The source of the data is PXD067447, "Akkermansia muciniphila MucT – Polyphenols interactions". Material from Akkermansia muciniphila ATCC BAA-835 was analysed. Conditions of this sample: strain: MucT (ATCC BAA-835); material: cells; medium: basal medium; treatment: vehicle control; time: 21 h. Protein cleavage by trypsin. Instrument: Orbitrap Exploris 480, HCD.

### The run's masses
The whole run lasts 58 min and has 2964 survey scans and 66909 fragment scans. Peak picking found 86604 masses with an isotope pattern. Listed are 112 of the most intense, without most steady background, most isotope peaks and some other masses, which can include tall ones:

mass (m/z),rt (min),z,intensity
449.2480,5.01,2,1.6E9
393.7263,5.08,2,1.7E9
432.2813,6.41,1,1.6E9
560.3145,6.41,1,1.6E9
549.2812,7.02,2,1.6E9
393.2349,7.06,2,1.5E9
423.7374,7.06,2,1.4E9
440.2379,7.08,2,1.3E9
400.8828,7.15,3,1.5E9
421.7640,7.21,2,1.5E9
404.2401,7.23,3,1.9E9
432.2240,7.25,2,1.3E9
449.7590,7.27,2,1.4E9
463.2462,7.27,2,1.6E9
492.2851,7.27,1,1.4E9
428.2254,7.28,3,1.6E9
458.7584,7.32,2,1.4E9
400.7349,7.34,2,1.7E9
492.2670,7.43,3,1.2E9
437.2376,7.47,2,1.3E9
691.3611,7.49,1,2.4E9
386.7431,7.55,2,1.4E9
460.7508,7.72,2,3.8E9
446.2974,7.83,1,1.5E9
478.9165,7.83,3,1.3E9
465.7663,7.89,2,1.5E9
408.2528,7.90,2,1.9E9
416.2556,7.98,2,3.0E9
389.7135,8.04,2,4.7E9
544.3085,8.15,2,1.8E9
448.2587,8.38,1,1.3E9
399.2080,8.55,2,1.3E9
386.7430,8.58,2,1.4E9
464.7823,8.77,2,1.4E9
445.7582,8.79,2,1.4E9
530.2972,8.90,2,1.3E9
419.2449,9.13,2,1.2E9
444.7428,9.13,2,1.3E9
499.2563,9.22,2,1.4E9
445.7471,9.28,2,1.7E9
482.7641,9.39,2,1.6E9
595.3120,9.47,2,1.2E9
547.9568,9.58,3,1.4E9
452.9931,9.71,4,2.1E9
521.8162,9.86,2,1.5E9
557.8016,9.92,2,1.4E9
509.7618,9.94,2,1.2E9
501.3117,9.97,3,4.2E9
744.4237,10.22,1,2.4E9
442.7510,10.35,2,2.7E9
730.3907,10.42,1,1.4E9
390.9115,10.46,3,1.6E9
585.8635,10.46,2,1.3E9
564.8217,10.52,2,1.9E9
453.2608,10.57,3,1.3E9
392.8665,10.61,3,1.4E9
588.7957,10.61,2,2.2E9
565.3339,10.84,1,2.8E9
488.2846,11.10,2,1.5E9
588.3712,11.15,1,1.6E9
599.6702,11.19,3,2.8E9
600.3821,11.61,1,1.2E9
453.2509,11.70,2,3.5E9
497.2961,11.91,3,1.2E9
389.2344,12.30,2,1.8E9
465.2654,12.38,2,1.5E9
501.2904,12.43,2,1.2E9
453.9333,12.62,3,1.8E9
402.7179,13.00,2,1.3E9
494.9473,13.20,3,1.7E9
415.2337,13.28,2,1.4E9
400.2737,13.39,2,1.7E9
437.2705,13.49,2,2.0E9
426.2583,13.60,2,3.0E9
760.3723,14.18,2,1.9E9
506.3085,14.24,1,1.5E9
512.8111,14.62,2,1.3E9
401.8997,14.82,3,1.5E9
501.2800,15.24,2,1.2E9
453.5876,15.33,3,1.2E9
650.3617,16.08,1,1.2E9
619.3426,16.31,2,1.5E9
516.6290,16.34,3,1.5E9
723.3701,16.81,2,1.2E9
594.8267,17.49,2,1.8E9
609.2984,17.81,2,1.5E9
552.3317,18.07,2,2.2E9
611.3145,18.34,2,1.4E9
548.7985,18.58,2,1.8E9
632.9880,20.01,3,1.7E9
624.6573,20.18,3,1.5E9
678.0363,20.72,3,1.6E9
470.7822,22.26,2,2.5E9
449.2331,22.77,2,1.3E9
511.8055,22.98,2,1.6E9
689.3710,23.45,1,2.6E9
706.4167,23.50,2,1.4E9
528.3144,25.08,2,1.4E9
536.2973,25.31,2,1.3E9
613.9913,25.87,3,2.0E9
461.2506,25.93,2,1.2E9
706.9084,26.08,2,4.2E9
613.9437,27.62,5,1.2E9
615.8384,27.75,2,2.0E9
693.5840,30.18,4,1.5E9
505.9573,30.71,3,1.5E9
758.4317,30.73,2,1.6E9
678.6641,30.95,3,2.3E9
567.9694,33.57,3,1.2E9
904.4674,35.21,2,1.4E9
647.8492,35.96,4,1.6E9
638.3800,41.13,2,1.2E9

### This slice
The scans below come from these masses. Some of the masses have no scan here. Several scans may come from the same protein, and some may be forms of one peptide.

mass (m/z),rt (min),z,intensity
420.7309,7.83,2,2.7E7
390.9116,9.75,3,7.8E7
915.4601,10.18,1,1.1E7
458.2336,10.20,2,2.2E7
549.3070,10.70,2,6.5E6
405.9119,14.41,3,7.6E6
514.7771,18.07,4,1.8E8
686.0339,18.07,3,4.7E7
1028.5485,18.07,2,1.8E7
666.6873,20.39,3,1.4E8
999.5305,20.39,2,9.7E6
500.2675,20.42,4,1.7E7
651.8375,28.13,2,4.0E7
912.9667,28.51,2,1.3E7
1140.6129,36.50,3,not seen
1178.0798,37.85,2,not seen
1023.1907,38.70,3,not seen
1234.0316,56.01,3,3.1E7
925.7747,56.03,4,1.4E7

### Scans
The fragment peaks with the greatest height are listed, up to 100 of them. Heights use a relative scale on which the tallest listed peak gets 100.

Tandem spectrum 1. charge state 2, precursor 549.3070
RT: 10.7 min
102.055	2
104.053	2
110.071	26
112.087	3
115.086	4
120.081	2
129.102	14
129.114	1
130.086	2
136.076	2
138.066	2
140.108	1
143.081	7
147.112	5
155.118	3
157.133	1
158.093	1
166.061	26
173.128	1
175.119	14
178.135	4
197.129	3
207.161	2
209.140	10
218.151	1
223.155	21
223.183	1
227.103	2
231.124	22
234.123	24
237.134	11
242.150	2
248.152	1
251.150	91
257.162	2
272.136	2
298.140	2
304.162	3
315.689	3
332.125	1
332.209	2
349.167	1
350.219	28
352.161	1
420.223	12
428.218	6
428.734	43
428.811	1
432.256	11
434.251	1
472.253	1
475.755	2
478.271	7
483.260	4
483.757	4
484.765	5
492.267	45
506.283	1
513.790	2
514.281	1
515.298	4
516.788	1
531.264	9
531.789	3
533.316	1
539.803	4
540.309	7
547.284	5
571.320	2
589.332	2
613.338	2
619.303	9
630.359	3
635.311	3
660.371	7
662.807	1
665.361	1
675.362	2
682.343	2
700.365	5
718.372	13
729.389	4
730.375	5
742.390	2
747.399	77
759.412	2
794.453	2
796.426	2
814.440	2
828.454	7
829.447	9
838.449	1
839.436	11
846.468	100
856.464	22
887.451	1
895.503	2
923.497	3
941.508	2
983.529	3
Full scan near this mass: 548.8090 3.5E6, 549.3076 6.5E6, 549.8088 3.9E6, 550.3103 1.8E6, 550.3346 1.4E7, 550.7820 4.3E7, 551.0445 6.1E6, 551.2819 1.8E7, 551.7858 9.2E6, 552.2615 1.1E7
Best hit: AAVPEAVRER [high, 98%]
Marked peaks: 102.055: imm(E) | 112.087: imm(R-17) | 115.086: a2 | 129.114: imm(R) | 143.081: b2 | 158.093: y1-17 | 175.119: y1 | 242.150: b3 | 304.162: y2 | 315.689: y5(2+) | 420.223: y7-17(2+) | 428.734: y7(2+) | 478.271: y8(2+) | 513.790: y9(2+) | 613.338: y5-17 | 742.390: y6-17 | 759.412: y6 | 794.453: b8 | 838.449: y7-18 | 839.436: y7-17 | 856.464: y7 | 895.503: a9 | 923.497: b9
Probably mixed in: LHVSIDREK/2 at m/z 548.81, with 147.112: y1 | 251.150: b2 | 350.219: b3 | 432.256: y3 | 547.284: y4 | 660.371: y5 | 665.361: b6 | 747.399: y6 | 846.468: y7 | 983.529: y8

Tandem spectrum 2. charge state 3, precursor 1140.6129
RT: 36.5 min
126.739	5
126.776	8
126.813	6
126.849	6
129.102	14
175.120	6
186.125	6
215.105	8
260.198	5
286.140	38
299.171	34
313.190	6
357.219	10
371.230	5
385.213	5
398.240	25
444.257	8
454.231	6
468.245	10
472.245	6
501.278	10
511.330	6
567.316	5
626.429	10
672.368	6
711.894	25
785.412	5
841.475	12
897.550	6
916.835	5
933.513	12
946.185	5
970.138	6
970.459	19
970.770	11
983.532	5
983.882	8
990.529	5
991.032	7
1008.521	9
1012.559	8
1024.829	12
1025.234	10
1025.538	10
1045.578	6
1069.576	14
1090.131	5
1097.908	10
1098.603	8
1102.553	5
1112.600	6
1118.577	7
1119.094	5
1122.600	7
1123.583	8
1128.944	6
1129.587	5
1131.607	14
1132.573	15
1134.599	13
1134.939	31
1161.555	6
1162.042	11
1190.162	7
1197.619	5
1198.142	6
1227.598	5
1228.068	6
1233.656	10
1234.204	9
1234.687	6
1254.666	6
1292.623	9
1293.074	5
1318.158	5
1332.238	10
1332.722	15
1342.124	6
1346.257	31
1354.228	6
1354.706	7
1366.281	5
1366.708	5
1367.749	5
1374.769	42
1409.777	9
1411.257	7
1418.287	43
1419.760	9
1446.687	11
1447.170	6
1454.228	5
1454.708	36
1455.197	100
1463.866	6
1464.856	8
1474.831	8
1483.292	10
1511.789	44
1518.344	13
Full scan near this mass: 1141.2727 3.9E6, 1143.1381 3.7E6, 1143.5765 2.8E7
Best hit: LGDVSLSGPQSVTEALSEKVPGDRITAVFYRK [fairly high, 90%]
Marked peaks: 129.102: y1-18 | 286.140: b3 | 385.213: b4 | 454.231: b5-18 | 472.245: b5 | 567.316: b6-18 | 672.368: b7 | 711.894: y12(2+) | 933.513: y16(2+) | 990.529: b20-18(2+) | 991.032: b20-18(2+) M+1 | 1122.600: b12-18 | 1123.583: b12-17 | 1131.607: y20-18(2+) | 1134.599: parent-18(3+) | 1134.939: parent-17(3+) | 1190.162: y21(2+) | 1233.656: y22(2+) | 1354.706: b27(2+)

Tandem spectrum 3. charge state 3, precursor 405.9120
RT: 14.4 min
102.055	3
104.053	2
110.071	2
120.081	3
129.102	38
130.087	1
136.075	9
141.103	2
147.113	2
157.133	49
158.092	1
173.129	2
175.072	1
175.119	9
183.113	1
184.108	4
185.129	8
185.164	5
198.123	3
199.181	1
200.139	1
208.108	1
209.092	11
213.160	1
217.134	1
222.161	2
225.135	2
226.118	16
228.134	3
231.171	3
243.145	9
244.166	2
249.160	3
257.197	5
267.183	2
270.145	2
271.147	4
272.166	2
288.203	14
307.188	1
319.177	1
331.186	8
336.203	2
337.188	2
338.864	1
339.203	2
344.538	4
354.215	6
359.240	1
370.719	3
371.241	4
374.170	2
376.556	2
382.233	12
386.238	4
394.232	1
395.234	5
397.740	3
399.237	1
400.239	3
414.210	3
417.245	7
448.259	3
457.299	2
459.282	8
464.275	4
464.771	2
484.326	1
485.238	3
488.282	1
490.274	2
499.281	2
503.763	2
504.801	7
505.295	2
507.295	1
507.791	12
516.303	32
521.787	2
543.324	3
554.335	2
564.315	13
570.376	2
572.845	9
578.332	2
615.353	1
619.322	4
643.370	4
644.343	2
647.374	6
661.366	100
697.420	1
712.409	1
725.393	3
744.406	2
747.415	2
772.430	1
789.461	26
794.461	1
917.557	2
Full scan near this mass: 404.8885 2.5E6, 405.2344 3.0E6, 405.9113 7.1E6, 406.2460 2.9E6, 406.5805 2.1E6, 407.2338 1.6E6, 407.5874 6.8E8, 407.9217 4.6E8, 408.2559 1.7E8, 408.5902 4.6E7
Best hit: ALNKKPFELR [high, 99%]
Marked peaks: 102.055: imm(E) | 120.081: imm(F) | 157.133: a2 | 158.092: y1-17 | 175.119: y1 | 185.129: b2 | 200.139: internal LN-28 | 228.134: internal LN | 243.145: internal NK | 257.197: internal KK | 288.203: y2 | 331.186: y5(2+) | 344.538: y8(3+) | 371.241: internal NKK | 374.170: internal PFE | 382.233: y9(3+) | 395.234: y6(2+) | 399.237: y3-18 | 417.245: y3 | 459.282: y7(2+) | 464.771: b8(2+) | 484.326: internal LNKK | 507.295: y8-18(2+) | 507.791: y8-17(2+) | 516.303: y8(2+) | 564.315: y4 | 572.845: y9(2+) | 644.343: y5-17 | 661.366: y5 | 772.430: y6-17 | 789.461: y6 | 917.557: y7

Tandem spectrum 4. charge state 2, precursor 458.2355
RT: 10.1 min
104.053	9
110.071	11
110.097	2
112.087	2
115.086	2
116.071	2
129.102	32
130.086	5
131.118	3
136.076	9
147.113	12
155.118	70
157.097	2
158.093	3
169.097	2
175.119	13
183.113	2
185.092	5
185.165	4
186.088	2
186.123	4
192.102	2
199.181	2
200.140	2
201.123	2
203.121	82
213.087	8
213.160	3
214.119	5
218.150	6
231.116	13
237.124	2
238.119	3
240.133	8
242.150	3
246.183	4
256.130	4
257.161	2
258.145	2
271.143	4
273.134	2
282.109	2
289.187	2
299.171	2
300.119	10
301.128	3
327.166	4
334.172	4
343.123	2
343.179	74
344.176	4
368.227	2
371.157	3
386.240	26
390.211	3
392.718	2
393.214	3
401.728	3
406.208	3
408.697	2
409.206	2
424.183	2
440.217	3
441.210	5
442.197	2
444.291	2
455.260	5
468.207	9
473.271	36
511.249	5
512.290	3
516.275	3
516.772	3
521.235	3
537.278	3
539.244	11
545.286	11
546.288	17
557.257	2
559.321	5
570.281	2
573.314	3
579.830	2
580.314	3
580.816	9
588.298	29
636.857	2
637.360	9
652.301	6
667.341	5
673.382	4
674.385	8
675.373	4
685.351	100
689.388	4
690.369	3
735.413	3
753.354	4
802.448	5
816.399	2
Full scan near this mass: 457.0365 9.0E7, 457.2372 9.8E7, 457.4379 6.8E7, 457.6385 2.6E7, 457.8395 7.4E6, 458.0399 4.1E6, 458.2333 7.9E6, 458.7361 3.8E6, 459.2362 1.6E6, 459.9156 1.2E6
Best hit: VMPDSPAAK [high, 99%]
Marked peaks: 104.053: imm(M) | 129.102: y1-18 | 130.086: y1-17 | 147.113: y1 | 157.097: internal SP-28 | 169.097: internal PA | 185.092: internal SP | 200.140: y2-18 | 201.123: y2-17 | 203.121: a2 | 213.087: internal PD | 218.150: y2 | 231.116: b2 | 238.119: internal SPA-18 | 240.133: internal PAA | 256.130: internal SPA | 282.109: internal PDS-18 | 289.187: y3 | 300.119: internal PDS | 327.166: internal SPAA | 334.172: y7-18(2+) | 343.179: y7(2+) | 368.227: y4-18 | 371.157: internal DSPA | 386.240: y4 | 408.697: y8(2+) | 455.260: y5-18 | 468.207: internal PDSPA | 473.271: y5 | 539.244: internal PDSPAA | 588.298: y6 | 667.341: y7-18 | 685.351: y7 | 816.399: y8

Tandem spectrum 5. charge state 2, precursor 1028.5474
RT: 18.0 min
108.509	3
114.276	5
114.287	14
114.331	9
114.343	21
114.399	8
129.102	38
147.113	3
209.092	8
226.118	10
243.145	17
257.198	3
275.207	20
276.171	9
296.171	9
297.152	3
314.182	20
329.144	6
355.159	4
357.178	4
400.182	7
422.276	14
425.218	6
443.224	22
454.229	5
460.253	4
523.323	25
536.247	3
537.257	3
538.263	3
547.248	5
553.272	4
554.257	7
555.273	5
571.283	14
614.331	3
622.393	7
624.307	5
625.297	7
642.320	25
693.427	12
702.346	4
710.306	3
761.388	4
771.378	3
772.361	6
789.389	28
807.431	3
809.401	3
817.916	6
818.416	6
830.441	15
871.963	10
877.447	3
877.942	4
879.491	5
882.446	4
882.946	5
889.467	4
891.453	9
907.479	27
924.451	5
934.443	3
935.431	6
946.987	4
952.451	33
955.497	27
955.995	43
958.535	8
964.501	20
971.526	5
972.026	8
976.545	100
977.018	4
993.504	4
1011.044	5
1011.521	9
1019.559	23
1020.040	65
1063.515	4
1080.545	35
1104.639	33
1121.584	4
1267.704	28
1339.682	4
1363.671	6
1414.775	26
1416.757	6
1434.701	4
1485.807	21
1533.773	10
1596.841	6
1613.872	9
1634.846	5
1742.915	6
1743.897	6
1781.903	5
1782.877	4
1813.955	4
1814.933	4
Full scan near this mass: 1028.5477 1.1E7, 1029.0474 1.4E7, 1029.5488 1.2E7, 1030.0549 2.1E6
Best hit: NKAEQAFYKPGEAVTFKK [high, 99%]
Marked peaks: 129.102: y1-18 | 147.113: y1 | 226.118: b2-17 | 243.145: b2 | 257.198: y2-18 | 275.207: y2 | 276.171: internal FK | 296.171: b3-18 | 297.152: b3-17 | 314.182: b3 | 329.144: internal AEQ | 355.159: internal PGEA | 357.178: internal GEAV | 400.182: internal AEQA | 422.276: y3 | 425.218: b4-18 | 443.224: b4 | 454.229: internal PGEAV | 523.323: y4 | 553.272: b5-18 | 554.257: b5-17 | 555.273: internal PGEAVT | 571.283: b5 | 622.393: y5 | 624.307: b6-18 | 625.297: b6-17 | 642.320: b6 | 693.427: y6 | 771.378: b7-18 | 772.361: b7-17 | 789.389: b7 | 807.431: y14(2+) | 809.401: b15-17(2+) | 817.916: b15(2+) | 818.416: b15(2+) M+1 | 871.963: y15(2+) | 879.491: y8 | 882.446: b16-18(2+) | 882.946: b16-18(2+) M+1 | 891.453: b16(2+) | 907.479: y16(2+) | 924.451: a8 | 934.443: b8-18 | 935.431: b8-17 | 946.987: b17-17(2+) | 952.451: b8 | 955.497: b17(2+) | 955.995: b17(2+) M+1 | 958.535: y9-18 | 971.526: y17(2+) | 972.026: y17(2+) M+1 | 976.545: y9 | 1020.040: parent-17(2+) | 1063.515: b9-17 | 1080.545: b9 | 1104.639: y10 | 1267.704: y11 | 1363.671: b12 | 1414.775: y12 | 1434.701: b13 | 1485.807: y13 | 1533.773: b14 | 1596.841: y14-17 | 1613.872: y14 | 1742.915: y15 | 1781.903: b16 | 1813.955: y16

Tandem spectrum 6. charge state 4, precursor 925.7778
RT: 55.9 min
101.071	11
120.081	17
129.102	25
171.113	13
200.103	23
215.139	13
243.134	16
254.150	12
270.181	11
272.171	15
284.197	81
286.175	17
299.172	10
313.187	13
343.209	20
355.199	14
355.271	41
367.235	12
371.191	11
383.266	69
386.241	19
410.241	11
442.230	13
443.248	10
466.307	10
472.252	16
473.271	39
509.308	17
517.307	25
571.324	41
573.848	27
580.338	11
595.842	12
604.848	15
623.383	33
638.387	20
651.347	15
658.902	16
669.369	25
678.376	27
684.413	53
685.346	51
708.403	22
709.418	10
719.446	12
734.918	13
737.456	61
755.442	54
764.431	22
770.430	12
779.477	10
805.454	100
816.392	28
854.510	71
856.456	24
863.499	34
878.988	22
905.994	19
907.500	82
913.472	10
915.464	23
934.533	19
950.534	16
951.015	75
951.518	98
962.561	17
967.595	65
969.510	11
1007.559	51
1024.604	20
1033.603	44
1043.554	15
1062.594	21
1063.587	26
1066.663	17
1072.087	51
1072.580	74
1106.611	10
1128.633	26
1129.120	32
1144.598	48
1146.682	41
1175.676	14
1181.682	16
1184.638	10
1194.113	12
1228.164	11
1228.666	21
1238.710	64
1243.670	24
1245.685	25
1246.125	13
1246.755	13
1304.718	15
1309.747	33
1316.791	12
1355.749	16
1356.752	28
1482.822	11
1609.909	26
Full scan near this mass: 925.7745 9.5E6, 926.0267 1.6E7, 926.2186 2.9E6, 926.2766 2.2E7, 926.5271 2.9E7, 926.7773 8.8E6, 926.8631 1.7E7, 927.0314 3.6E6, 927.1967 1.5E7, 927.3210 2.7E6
Compared with scan 4, this peptide measures about 2784.63 Da heavier. The peaks in common include scan 4's y4, y5, y7 and y8.
Best hit: LGIVPGTVPQALVAQLELSGFPGVLVTKVMPDSPAAK [high, 99%]
Marked peaks: 101.071: imm(Q) | 120.081: imm(F) | 129.102: y1-18 | 171.113: b2 | 200.103: internal QA | 243.134: internal LE | 254.150: internal VPG | 270.181: internal GIV | 284.197: b3 | 299.172: internal VAQ | 313.187: internal QAL | 355.199: internal VPGT | 355.271: a4 | 367.235: internal GIVP | 371.191: internal QLE | 383.266: b4 | 386.241: y4 | 410.241: internal PQAL | 442.230: internal AQLE | 473.271: y5 | 509.308: internal PQALV | 638.387: b7 | 685.346: y7 | 719.446: b8-18 | 737.456: b8 | 805.454: y16(2+) | 816.392: y8 | 878.988: y17(2+) | 907.500: y18(2+) | 915.464: y9 | 951.015: y19(2+) | 951.518: y19(2+) M+1 | 962.561: b10 | 1007.559: y20(2+) | 1033.603: b11 | 1043.554: y10 | 1072.087: y21(2+) | 1072.580: y21(2+) M+1 | 1106.611: y33(3+) | 1128.633: y22(2+) | 1144.598: y11 | 1146.682: b12 | 1228.164: y24(2+) | 1228.666: y24(2+) M+1 | 1243.670: y12 | 1316.791: b14 | 1356.752: y13 | 1609.909: y16
Probably mixed in: ITDLKLPSGVTTELAGDVIVAIVEAPR/3 at m/z 926.53, with 215.139: b2 | 272.171: y2 | 343.209: y3 | 443.248: b4 | 472.252: y4 | 755.442: y7 | 854.510: y8 | 967.595: y9 | 1024.604: b10 | 1066.663: y10 | 1181.682: y11 | 1238.710: y12 | 1309.747: y13 | 1355.749: b13

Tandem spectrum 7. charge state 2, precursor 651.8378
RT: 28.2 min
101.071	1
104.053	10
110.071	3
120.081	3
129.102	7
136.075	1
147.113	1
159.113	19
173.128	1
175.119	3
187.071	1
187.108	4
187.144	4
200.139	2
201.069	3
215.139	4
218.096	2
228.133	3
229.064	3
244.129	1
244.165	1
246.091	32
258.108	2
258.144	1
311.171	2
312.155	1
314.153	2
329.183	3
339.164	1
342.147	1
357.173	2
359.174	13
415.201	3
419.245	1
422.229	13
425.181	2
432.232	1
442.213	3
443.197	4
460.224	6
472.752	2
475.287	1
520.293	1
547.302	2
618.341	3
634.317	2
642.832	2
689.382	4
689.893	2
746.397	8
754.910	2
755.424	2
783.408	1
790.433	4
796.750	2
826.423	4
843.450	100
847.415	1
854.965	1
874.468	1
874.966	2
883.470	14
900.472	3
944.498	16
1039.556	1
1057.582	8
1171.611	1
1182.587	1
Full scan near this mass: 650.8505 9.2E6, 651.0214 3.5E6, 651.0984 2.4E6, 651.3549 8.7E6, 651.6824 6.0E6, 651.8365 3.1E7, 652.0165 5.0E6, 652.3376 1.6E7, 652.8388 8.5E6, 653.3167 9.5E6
Best hit: MNLTPGAAQMLR [high, 99%]
Marked peaks: 101.071: imm(Q) | 104.053: imm(M) | 175.119: y1 | 187.144: internal LT-28 | 200.139: internal NL-28 | 215.139: internal LT | 218.096: a2 | 228.133: internal NL | 229.064: b2-17 | 246.091: b2 | 311.171: internal NLT-18 | 329.183: internal NLT | 342.147: b3-17 | 359.174: b3 | 419.245: y3 | 422.229: y8(2+) | 442.213: b4-18 | 443.197: b4-17 | 460.224: b4 | 472.752: y9(2+) | 520.293: y10-18(2+) | 547.302: y4 | 618.341: y5 | 642.832: parent-18(2+) | 689.382: y6 | 746.397: y7 | 826.423: y8-17 | 843.450: y8 | 944.498: y9 | 1057.582: y10

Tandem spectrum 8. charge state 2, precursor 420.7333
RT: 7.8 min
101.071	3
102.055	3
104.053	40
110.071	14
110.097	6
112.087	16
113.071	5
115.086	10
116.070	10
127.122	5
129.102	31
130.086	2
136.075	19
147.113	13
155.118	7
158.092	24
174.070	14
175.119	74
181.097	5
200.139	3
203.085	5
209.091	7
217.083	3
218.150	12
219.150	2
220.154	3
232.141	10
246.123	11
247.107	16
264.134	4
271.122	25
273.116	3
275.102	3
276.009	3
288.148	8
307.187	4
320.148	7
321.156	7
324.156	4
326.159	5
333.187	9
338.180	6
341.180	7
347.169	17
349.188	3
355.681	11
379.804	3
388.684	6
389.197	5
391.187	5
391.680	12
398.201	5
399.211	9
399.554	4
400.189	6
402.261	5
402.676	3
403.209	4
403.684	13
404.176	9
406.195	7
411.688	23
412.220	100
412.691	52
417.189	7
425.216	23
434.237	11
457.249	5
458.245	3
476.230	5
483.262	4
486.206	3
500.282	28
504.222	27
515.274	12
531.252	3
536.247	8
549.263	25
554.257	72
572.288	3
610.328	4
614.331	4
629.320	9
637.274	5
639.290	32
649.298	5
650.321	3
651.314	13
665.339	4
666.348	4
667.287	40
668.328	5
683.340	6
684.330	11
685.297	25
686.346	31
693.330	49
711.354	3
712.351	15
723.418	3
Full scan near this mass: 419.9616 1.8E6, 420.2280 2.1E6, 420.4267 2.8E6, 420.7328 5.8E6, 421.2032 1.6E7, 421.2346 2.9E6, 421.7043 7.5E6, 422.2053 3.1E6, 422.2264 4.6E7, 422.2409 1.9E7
Best hit: unassigned

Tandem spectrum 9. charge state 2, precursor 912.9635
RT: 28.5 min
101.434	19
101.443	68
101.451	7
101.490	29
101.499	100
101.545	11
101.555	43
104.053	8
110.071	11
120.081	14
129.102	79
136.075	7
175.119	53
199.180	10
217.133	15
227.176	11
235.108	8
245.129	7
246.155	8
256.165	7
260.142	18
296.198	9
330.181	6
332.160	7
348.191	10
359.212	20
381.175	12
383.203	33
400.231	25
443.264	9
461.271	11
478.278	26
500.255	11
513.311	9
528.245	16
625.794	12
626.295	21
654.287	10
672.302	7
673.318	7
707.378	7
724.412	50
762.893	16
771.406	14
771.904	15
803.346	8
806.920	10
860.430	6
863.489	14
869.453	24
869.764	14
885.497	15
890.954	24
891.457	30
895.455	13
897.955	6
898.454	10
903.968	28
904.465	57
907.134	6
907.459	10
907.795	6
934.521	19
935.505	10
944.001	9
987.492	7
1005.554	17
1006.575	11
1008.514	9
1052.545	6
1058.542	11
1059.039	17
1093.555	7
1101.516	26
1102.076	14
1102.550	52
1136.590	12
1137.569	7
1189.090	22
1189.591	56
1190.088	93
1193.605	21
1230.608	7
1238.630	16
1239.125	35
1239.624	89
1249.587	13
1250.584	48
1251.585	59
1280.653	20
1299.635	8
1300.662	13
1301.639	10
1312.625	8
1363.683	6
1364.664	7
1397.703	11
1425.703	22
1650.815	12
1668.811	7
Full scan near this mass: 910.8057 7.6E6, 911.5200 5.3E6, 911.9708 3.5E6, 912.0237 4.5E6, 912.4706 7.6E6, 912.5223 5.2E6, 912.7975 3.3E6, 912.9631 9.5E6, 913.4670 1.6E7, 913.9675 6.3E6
Best hit: (-17.03)-QTAPFSGMAARPNLPQR [high, 99%]
Marked peaks: 104.053: imm(M) | 120.081: imm(F) | 175.119: y1 | 332.160: internal PFS | 381.175: b4 | 383.203: y3-17 | 400.231: y3 | 500.255: a5 | 513.311: y4 | 528.245: b5 | 654.287: b7-18 | 672.302: b7 | 707.378: y6-17 | 724.412: y6 | 762.893: y14-17(2+) | 771.406: y14(2+) | 771.904: y14(2+) M+1 | 803.346: b8 | 806.920: y15(2+) | 863.489: y7-17 | 903.968: parent-18(2+) | 904.465: parent-17(2+) | 934.521: y8-17 | 1005.554: y9-17 | 1101.516: b11 | 1136.590: y10-17 | 1193.605: y11-17 | 1280.653: y12-17 | 1312.625: b13 | 1397.703: a14 | 1425.703: b14 | 1650.815: b16

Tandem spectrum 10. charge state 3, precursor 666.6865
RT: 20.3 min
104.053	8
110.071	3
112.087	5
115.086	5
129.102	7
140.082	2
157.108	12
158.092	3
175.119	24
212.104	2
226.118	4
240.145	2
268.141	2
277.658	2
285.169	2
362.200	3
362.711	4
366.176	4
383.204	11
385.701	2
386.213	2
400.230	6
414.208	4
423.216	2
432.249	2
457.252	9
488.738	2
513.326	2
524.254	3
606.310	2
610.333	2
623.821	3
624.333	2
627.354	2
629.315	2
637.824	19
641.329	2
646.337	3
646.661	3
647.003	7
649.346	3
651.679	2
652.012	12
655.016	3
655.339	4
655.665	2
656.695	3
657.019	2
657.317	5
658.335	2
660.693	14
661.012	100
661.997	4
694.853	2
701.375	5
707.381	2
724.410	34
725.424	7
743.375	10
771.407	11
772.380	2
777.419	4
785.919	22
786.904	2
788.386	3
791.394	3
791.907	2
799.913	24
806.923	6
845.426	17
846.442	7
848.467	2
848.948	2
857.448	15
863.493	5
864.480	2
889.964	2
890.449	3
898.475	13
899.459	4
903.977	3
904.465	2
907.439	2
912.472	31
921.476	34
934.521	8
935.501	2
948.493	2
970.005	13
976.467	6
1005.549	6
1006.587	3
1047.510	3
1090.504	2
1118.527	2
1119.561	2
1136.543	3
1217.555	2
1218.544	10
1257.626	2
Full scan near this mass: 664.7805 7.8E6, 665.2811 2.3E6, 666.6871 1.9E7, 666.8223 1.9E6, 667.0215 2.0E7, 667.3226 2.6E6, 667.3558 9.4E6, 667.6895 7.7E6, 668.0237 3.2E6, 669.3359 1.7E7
Against scan 9, this peptide measures about 173.13 Da heavier. Recurring here: scan 9's y1, y3, y6, y14(2+) and y15(2+). Shifted by that mass: that scan's b5 to 701.375 (b6 here), b7 to 845.426 (b8 here), b8 to 976.467 (b9 here).
Best hit: RQTAPFSGMAARPNLPQR [high, 99%]
Marked peaks: 104.053: imm(M) | 112.087: imm(R-17) | 157.108: y1-18 | 158.092: y1-17 | 175.119: y1 | 212.104: internal PN | 226.118: internal PQ | 268.141: b2-17 | 277.658: b5(2+) | 285.169: b2 | 362.711: y6(2+) | 383.204: y3-17 | 385.701: b7-18(2+) | 386.213: b3 | 400.230: y3 | 414.208: b8-18(2+) | 423.216: b8(2+) | 432.249: y7-17(2+) | 457.252: b4 | 488.738: b9(2+) | 524.254: b10(2+) | 610.333: y5-17 | 627.354: y5 | 629.315: b12-17(2+) | 637.824: b12(2+) | 649.346: y12(2+) | 660.693: parent-18(3+) | 661.012: parent-17(3+) | 701.375: b6 | 707.381: y6-17 | 724.410: y6 | 743.375: b14(2+) | 771.407: y14(2+) | 791.394: b15-17(2+) | 799.913: b15(2+) | 806.923: y15(2+) | 845.426: b8 | 857.448: y16(2+) | 863.493: y7-17 | 912.472: b17(2+) | 921.476: y17(2+) | 934.521: y8-17 | 976.467: b9 | 1005.549: y9-17 | 1047.510: b10 | 1118.527: b11 | 1257.626: b12-17

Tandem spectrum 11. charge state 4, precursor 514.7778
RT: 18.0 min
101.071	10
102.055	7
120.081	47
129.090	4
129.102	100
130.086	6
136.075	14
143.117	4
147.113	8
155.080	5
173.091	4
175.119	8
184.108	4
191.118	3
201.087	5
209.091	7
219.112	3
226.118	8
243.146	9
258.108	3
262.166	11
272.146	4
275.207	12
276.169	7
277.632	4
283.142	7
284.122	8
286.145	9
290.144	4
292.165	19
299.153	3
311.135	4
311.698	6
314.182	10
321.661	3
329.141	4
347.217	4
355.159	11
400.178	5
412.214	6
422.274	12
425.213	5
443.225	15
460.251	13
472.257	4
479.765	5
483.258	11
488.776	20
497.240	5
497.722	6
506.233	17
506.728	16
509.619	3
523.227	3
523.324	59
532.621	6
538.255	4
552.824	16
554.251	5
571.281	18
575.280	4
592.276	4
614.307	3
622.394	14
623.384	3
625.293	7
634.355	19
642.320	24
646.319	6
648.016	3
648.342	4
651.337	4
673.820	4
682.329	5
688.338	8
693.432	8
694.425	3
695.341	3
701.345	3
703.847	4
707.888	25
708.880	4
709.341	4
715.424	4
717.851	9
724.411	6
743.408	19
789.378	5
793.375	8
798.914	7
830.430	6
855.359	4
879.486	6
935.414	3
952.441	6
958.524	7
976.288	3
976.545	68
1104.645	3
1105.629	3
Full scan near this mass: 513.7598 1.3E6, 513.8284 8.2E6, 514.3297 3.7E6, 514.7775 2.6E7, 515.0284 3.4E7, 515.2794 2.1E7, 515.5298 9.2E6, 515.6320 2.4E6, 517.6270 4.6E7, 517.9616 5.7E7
Same neutral mass as scan 5, at another charge and at about the same time. Recurring here: that scan's y2, y3, y4, y5, y6, y8, y9 and y10.
Best hit: NKAEQAFYKPGEAVTFKK [high, 99%]
Marked peaks: 101.071: imm(Q) | 102.055: imm(E) | 120.081: imm(F) | 129.102: y1-18 | 130.086: y1-17 | 136.075: imm(Y) | 147.113: y1 | 155.080: internal PG | 173.091: internal AE-28 | 191.118: internal AF-28 | 201.087: internal AE | 219.112: internal AF | 226.118: b2-17 | 243.146: b2 | 258.108: internal EQ | 262.166: y4(2+) | 275.207: y2 | 276.169: internal FK | 277.632: b5-17(2+) | 284.122: internal PGE | 286.145: b5(2+) | 292.165: internal YK | 311.698: y5(2+) | 314.182: b3 | 321.661: b6(2+) | 347.217: y6(2+) | 355.159: internal PGEA | 412.214: b11(3+) | 422.274: y3 | 425.213: b4-18 | 443.225: b4 | 472.257: y12(3+) | 479.765: y9-18(2+) | 488.776: y9(2+) | 523.324: y4 | 552.824: y10(2+) | 554.251: b5-17 | 571.281: b5 | 622.394: y5 | 625.293: b6-17 | 634.355: y11(2+) | 642.320: b6 | 648.016: y17(3+) | 673.820: b12-17(2+) | 682.329: b12(2+) | 693.432: y6 | 707.888: y12(2+) | 709.341: b13-17(2+) | 717.851: b13(2+) | 743.408: y13(2+) | 789.378: b7 | 798.914: y14-17(2+) | 879.486: y8 | 935.414: b8-17 | 952.441: b8 | 958.524: y9-18 | 976.545: y9 | 1104.645: y10

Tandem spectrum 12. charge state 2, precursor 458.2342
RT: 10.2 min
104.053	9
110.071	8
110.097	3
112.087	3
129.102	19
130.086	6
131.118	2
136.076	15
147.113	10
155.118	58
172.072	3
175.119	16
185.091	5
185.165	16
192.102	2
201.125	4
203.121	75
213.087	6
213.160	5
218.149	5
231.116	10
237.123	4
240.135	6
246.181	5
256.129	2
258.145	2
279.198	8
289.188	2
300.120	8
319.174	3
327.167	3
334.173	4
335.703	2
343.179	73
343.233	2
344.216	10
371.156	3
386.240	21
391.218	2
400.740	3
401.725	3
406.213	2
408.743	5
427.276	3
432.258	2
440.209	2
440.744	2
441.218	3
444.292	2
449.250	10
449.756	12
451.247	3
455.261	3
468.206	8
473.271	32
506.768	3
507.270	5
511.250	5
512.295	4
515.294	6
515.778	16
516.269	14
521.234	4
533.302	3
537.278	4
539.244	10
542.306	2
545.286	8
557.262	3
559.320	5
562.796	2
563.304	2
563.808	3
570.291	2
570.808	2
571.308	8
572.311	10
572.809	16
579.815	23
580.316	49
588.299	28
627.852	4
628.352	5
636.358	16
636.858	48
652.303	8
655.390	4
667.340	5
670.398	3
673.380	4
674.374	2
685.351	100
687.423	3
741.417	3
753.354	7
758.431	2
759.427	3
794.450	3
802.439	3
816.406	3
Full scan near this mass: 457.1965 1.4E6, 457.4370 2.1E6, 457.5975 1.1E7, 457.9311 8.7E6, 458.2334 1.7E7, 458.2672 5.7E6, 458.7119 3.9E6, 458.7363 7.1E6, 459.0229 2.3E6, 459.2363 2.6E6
The same precursor as scan 4 and at about the same time. The peaks in common include that scan's y1, y2, y3, y4, y5, y6, y7 and y7(2+).
Best hit: VMPDSPAAK [high, 99%]
Marked peaks: 104.053: imm(M) | 129.102: y1-18 | 130.086: y1-17 | 147.113: y1 | 201.125: y2-17 | 203.121: a2 | 218.149: y2 | 231.116: b2 | 240.135: internal PAA | 256.129: internal SPA | 289.188: y3 | 300.120: internal PDS | 327.167: internal SPAA | 334.173: y7-18(2+) | 343.179: y7(2+) | 371.156: internal DSPA | 386.240: y4 | 455.261: y5-18 | 468.206: internal PDSPA | 473.271: y5 | 539.244: internal PDSPAA | 570.291: y6-18 | 588.299: y6 | 667.340: y7-18 | 685.351: y7

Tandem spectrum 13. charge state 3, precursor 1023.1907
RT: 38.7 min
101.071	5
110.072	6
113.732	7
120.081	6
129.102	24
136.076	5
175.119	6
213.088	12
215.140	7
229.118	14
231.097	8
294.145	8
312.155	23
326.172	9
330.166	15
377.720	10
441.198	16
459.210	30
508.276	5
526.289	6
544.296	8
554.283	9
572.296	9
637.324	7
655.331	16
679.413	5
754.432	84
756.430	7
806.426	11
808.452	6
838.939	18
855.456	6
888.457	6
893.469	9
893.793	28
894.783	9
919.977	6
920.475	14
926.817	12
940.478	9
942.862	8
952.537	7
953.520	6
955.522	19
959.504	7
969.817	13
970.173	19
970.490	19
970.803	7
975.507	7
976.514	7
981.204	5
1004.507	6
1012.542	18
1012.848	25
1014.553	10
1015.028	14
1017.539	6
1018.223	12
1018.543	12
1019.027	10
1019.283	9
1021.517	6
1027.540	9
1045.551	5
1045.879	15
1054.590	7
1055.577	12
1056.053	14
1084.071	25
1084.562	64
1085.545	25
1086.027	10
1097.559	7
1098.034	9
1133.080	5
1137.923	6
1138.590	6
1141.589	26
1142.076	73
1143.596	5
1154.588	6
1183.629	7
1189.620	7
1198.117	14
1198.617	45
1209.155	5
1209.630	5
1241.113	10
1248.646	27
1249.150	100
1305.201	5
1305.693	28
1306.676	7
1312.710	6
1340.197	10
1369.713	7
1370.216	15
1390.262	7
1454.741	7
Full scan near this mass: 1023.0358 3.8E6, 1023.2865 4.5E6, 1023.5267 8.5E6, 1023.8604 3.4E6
Best hit: ETVEITLDGGTLSAEEILAAQGDPRTQPR [fairly high, 90%]
Marked peaks: 101.071: imm(Q) | 175.119: y1 | 213.088: b2-18 | 231.097: b2 | 312.155: b3-18 | 330.166: b3 | 377.720: y6(2+) | 441.198: b4-18 | 459.210: b4 | 544.296: a5 | 554.283: b5-18 | 572.296: b5 | 655.331: b6-18 | 754.432: y6 | 919.977: y17(2+) | 920.475: y17(2+) M+1 | 940.478: b9-18 | 976.514: y18(2+) | 1018.543: y19-17(2+) | 1084.071: y21(2+) | 1133.080: y22-17(2+) | 1141.589: y22(2+) | 1189.620: y23-17(2+) | 1198.117: y23(2+) | 1248.646: y24(2+) | 1305.201: y25(2+) | 1369.713: y26(2+) | 1370.216: y26(2+) M+1

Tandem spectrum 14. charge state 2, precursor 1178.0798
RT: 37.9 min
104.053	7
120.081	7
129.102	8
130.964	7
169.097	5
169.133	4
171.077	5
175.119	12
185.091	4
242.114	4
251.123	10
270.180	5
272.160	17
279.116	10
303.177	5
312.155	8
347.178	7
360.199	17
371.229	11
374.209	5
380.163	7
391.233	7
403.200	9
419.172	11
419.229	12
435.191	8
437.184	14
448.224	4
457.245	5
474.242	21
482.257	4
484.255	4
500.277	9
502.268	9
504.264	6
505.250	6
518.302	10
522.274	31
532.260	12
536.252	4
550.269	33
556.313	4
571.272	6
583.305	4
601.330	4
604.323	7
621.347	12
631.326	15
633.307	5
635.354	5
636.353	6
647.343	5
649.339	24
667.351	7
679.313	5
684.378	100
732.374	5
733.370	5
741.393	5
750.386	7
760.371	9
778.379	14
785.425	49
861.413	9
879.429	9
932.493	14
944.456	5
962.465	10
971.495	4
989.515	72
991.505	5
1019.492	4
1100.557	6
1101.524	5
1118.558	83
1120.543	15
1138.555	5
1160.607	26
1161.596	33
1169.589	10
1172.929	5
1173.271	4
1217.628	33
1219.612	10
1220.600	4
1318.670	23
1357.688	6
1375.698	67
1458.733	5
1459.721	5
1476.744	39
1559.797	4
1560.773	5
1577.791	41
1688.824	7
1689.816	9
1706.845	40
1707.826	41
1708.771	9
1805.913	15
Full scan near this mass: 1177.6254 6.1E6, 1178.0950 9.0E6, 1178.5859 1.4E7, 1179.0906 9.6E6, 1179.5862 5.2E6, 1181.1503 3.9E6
Best hit: MFTGLVETTGTVEGFTPINGGAR [fairly high, 90%]
Marked peaks: 104.053: imm(M) | 120.081: imm(F) | 175.119: y1 | 251.123: a2 | 270.180: internal GLV | 272.160: internal TGL | 279.116: b2 | 303.177: y3 | 360.199: y4 | 371.229: internal TGLV | 380.163: b3 | 403.200: internal GFTP | 419.172: b4-18 | 419.229: internal FTGL | 435.191: internal EGFT | 437.184: b4 | 474.242: y5 | 522.274: a5 | 532.260: b5-18 | 550.269: b5 | 621.347: a6 | 631.326: b6-18 | 649.339: b6 | 667.351: y7-17 | 684.378: y7 | 750.386: a7 | 760.371: b7-18 | 778.379: b7 | 785.425: y8 | 861.413: b8-18 | 879.429: b8 | 932.493: y9 | 962.465: b9-18 | 989.515: y10 | 1019.492: b10-18 | 1100.557: y11-18 | 1101.524: y11-17 | 1118.558: y11 | 1120.543: b11-18 | 1217.628: y12 | 1219.612: b12-18 | 1318.670: y13 | 1357.688: y14-18 | 1375.698: y14 | 1458.733: y15-18 | 1459.721: y15-17 | 1476.744: y15 | 1560.773: y16-17 | 1577.791: y16 | 1688.824: y17-18 | 1689.816: y17-17 | 1706.845: y17 | 1805.913: y18

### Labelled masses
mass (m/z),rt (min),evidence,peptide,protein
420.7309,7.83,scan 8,unlabelled,-
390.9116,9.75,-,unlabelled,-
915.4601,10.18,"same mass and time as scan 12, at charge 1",VMPDSPAAK,PDZ/DHR/GLGF domain protein (B2UN50)
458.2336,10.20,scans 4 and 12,VMPDSPAAK,PDZ/DHR/GLGF domain protein (B2UN50)
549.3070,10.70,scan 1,AAVPEAVRER,PDZ/DHR/GLGF domain protein (B2UN50)
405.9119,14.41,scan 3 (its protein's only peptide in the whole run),ALNKKPFELR,aat (rests on one peptide)
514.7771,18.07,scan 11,NKAEQAFYKPGEAVTFKK,Lipoprotein (B2ULZ8)
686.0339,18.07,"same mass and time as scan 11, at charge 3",NKAEQAFYKPGEAVTFKK,Lipoprotein (B2ULZ8)
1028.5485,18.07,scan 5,NKAEQAFYKPGEAVTFKK,Lipoprotein (B2ULZ8)
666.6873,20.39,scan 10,RQTAPFSGMAARPNLPQR,PDZ/DHR/GLGF domain protein (B2UN50)
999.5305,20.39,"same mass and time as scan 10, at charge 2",RQTAPFSGMAARPNLPQR,PDZ/DHR/GLGF domain protein (B2UN50)
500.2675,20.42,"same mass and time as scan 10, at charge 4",RQTAPFSGMAARPNLPQR,PDZ/DHR/GLGF domain protein (B2UN50)
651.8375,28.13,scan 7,MNLTPGAAQMLR,PDZ/DHR/GLGF domain protein (B2UN50)
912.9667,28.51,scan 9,(-17.03)-QTAPFSGMAARPNLPQR,PDZ/DHR/GLGF domain protein (B2UN50)
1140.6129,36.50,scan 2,LGDVSLSGPQSVTEALSEKVPGDRITAVFYRK,PDZ/DHR/GLGF domain protein (B2UN50)
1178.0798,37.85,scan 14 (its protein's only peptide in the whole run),MFTGLVETTGTVEGFTPINGGAR,Riboflavin synthase (B2ULZ4) (rests on one peptide)
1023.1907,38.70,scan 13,ETVEITLDGGTLSAEEILAAQGDPRTQPR,PDZ/DHR/GLGF domain protein (B2UN50)
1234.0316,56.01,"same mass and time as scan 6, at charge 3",LGIVPGTVPQALVAQLELSGFPGVLVTKVMPDSPAAK,PDZ/DHR/GLGF domain protein (B2UN50)
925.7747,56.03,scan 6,LGIVPGTVPQALVAQLELSGFPGVLVTKVMPDSPAAK,PDZ/DHR/GLGF domain protein (B2UN50)

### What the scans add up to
- Scans 1, 2, 4, 6, 7, 9, 10, 12 and 13: 8 peptides of PDZ/DHR/GLGF domain protein (Amuc_1844, B2UN50). These scans cover residues 56-92, 104-135, 139-167, 174-191, 220-231 and 300-309 of its 319 residues.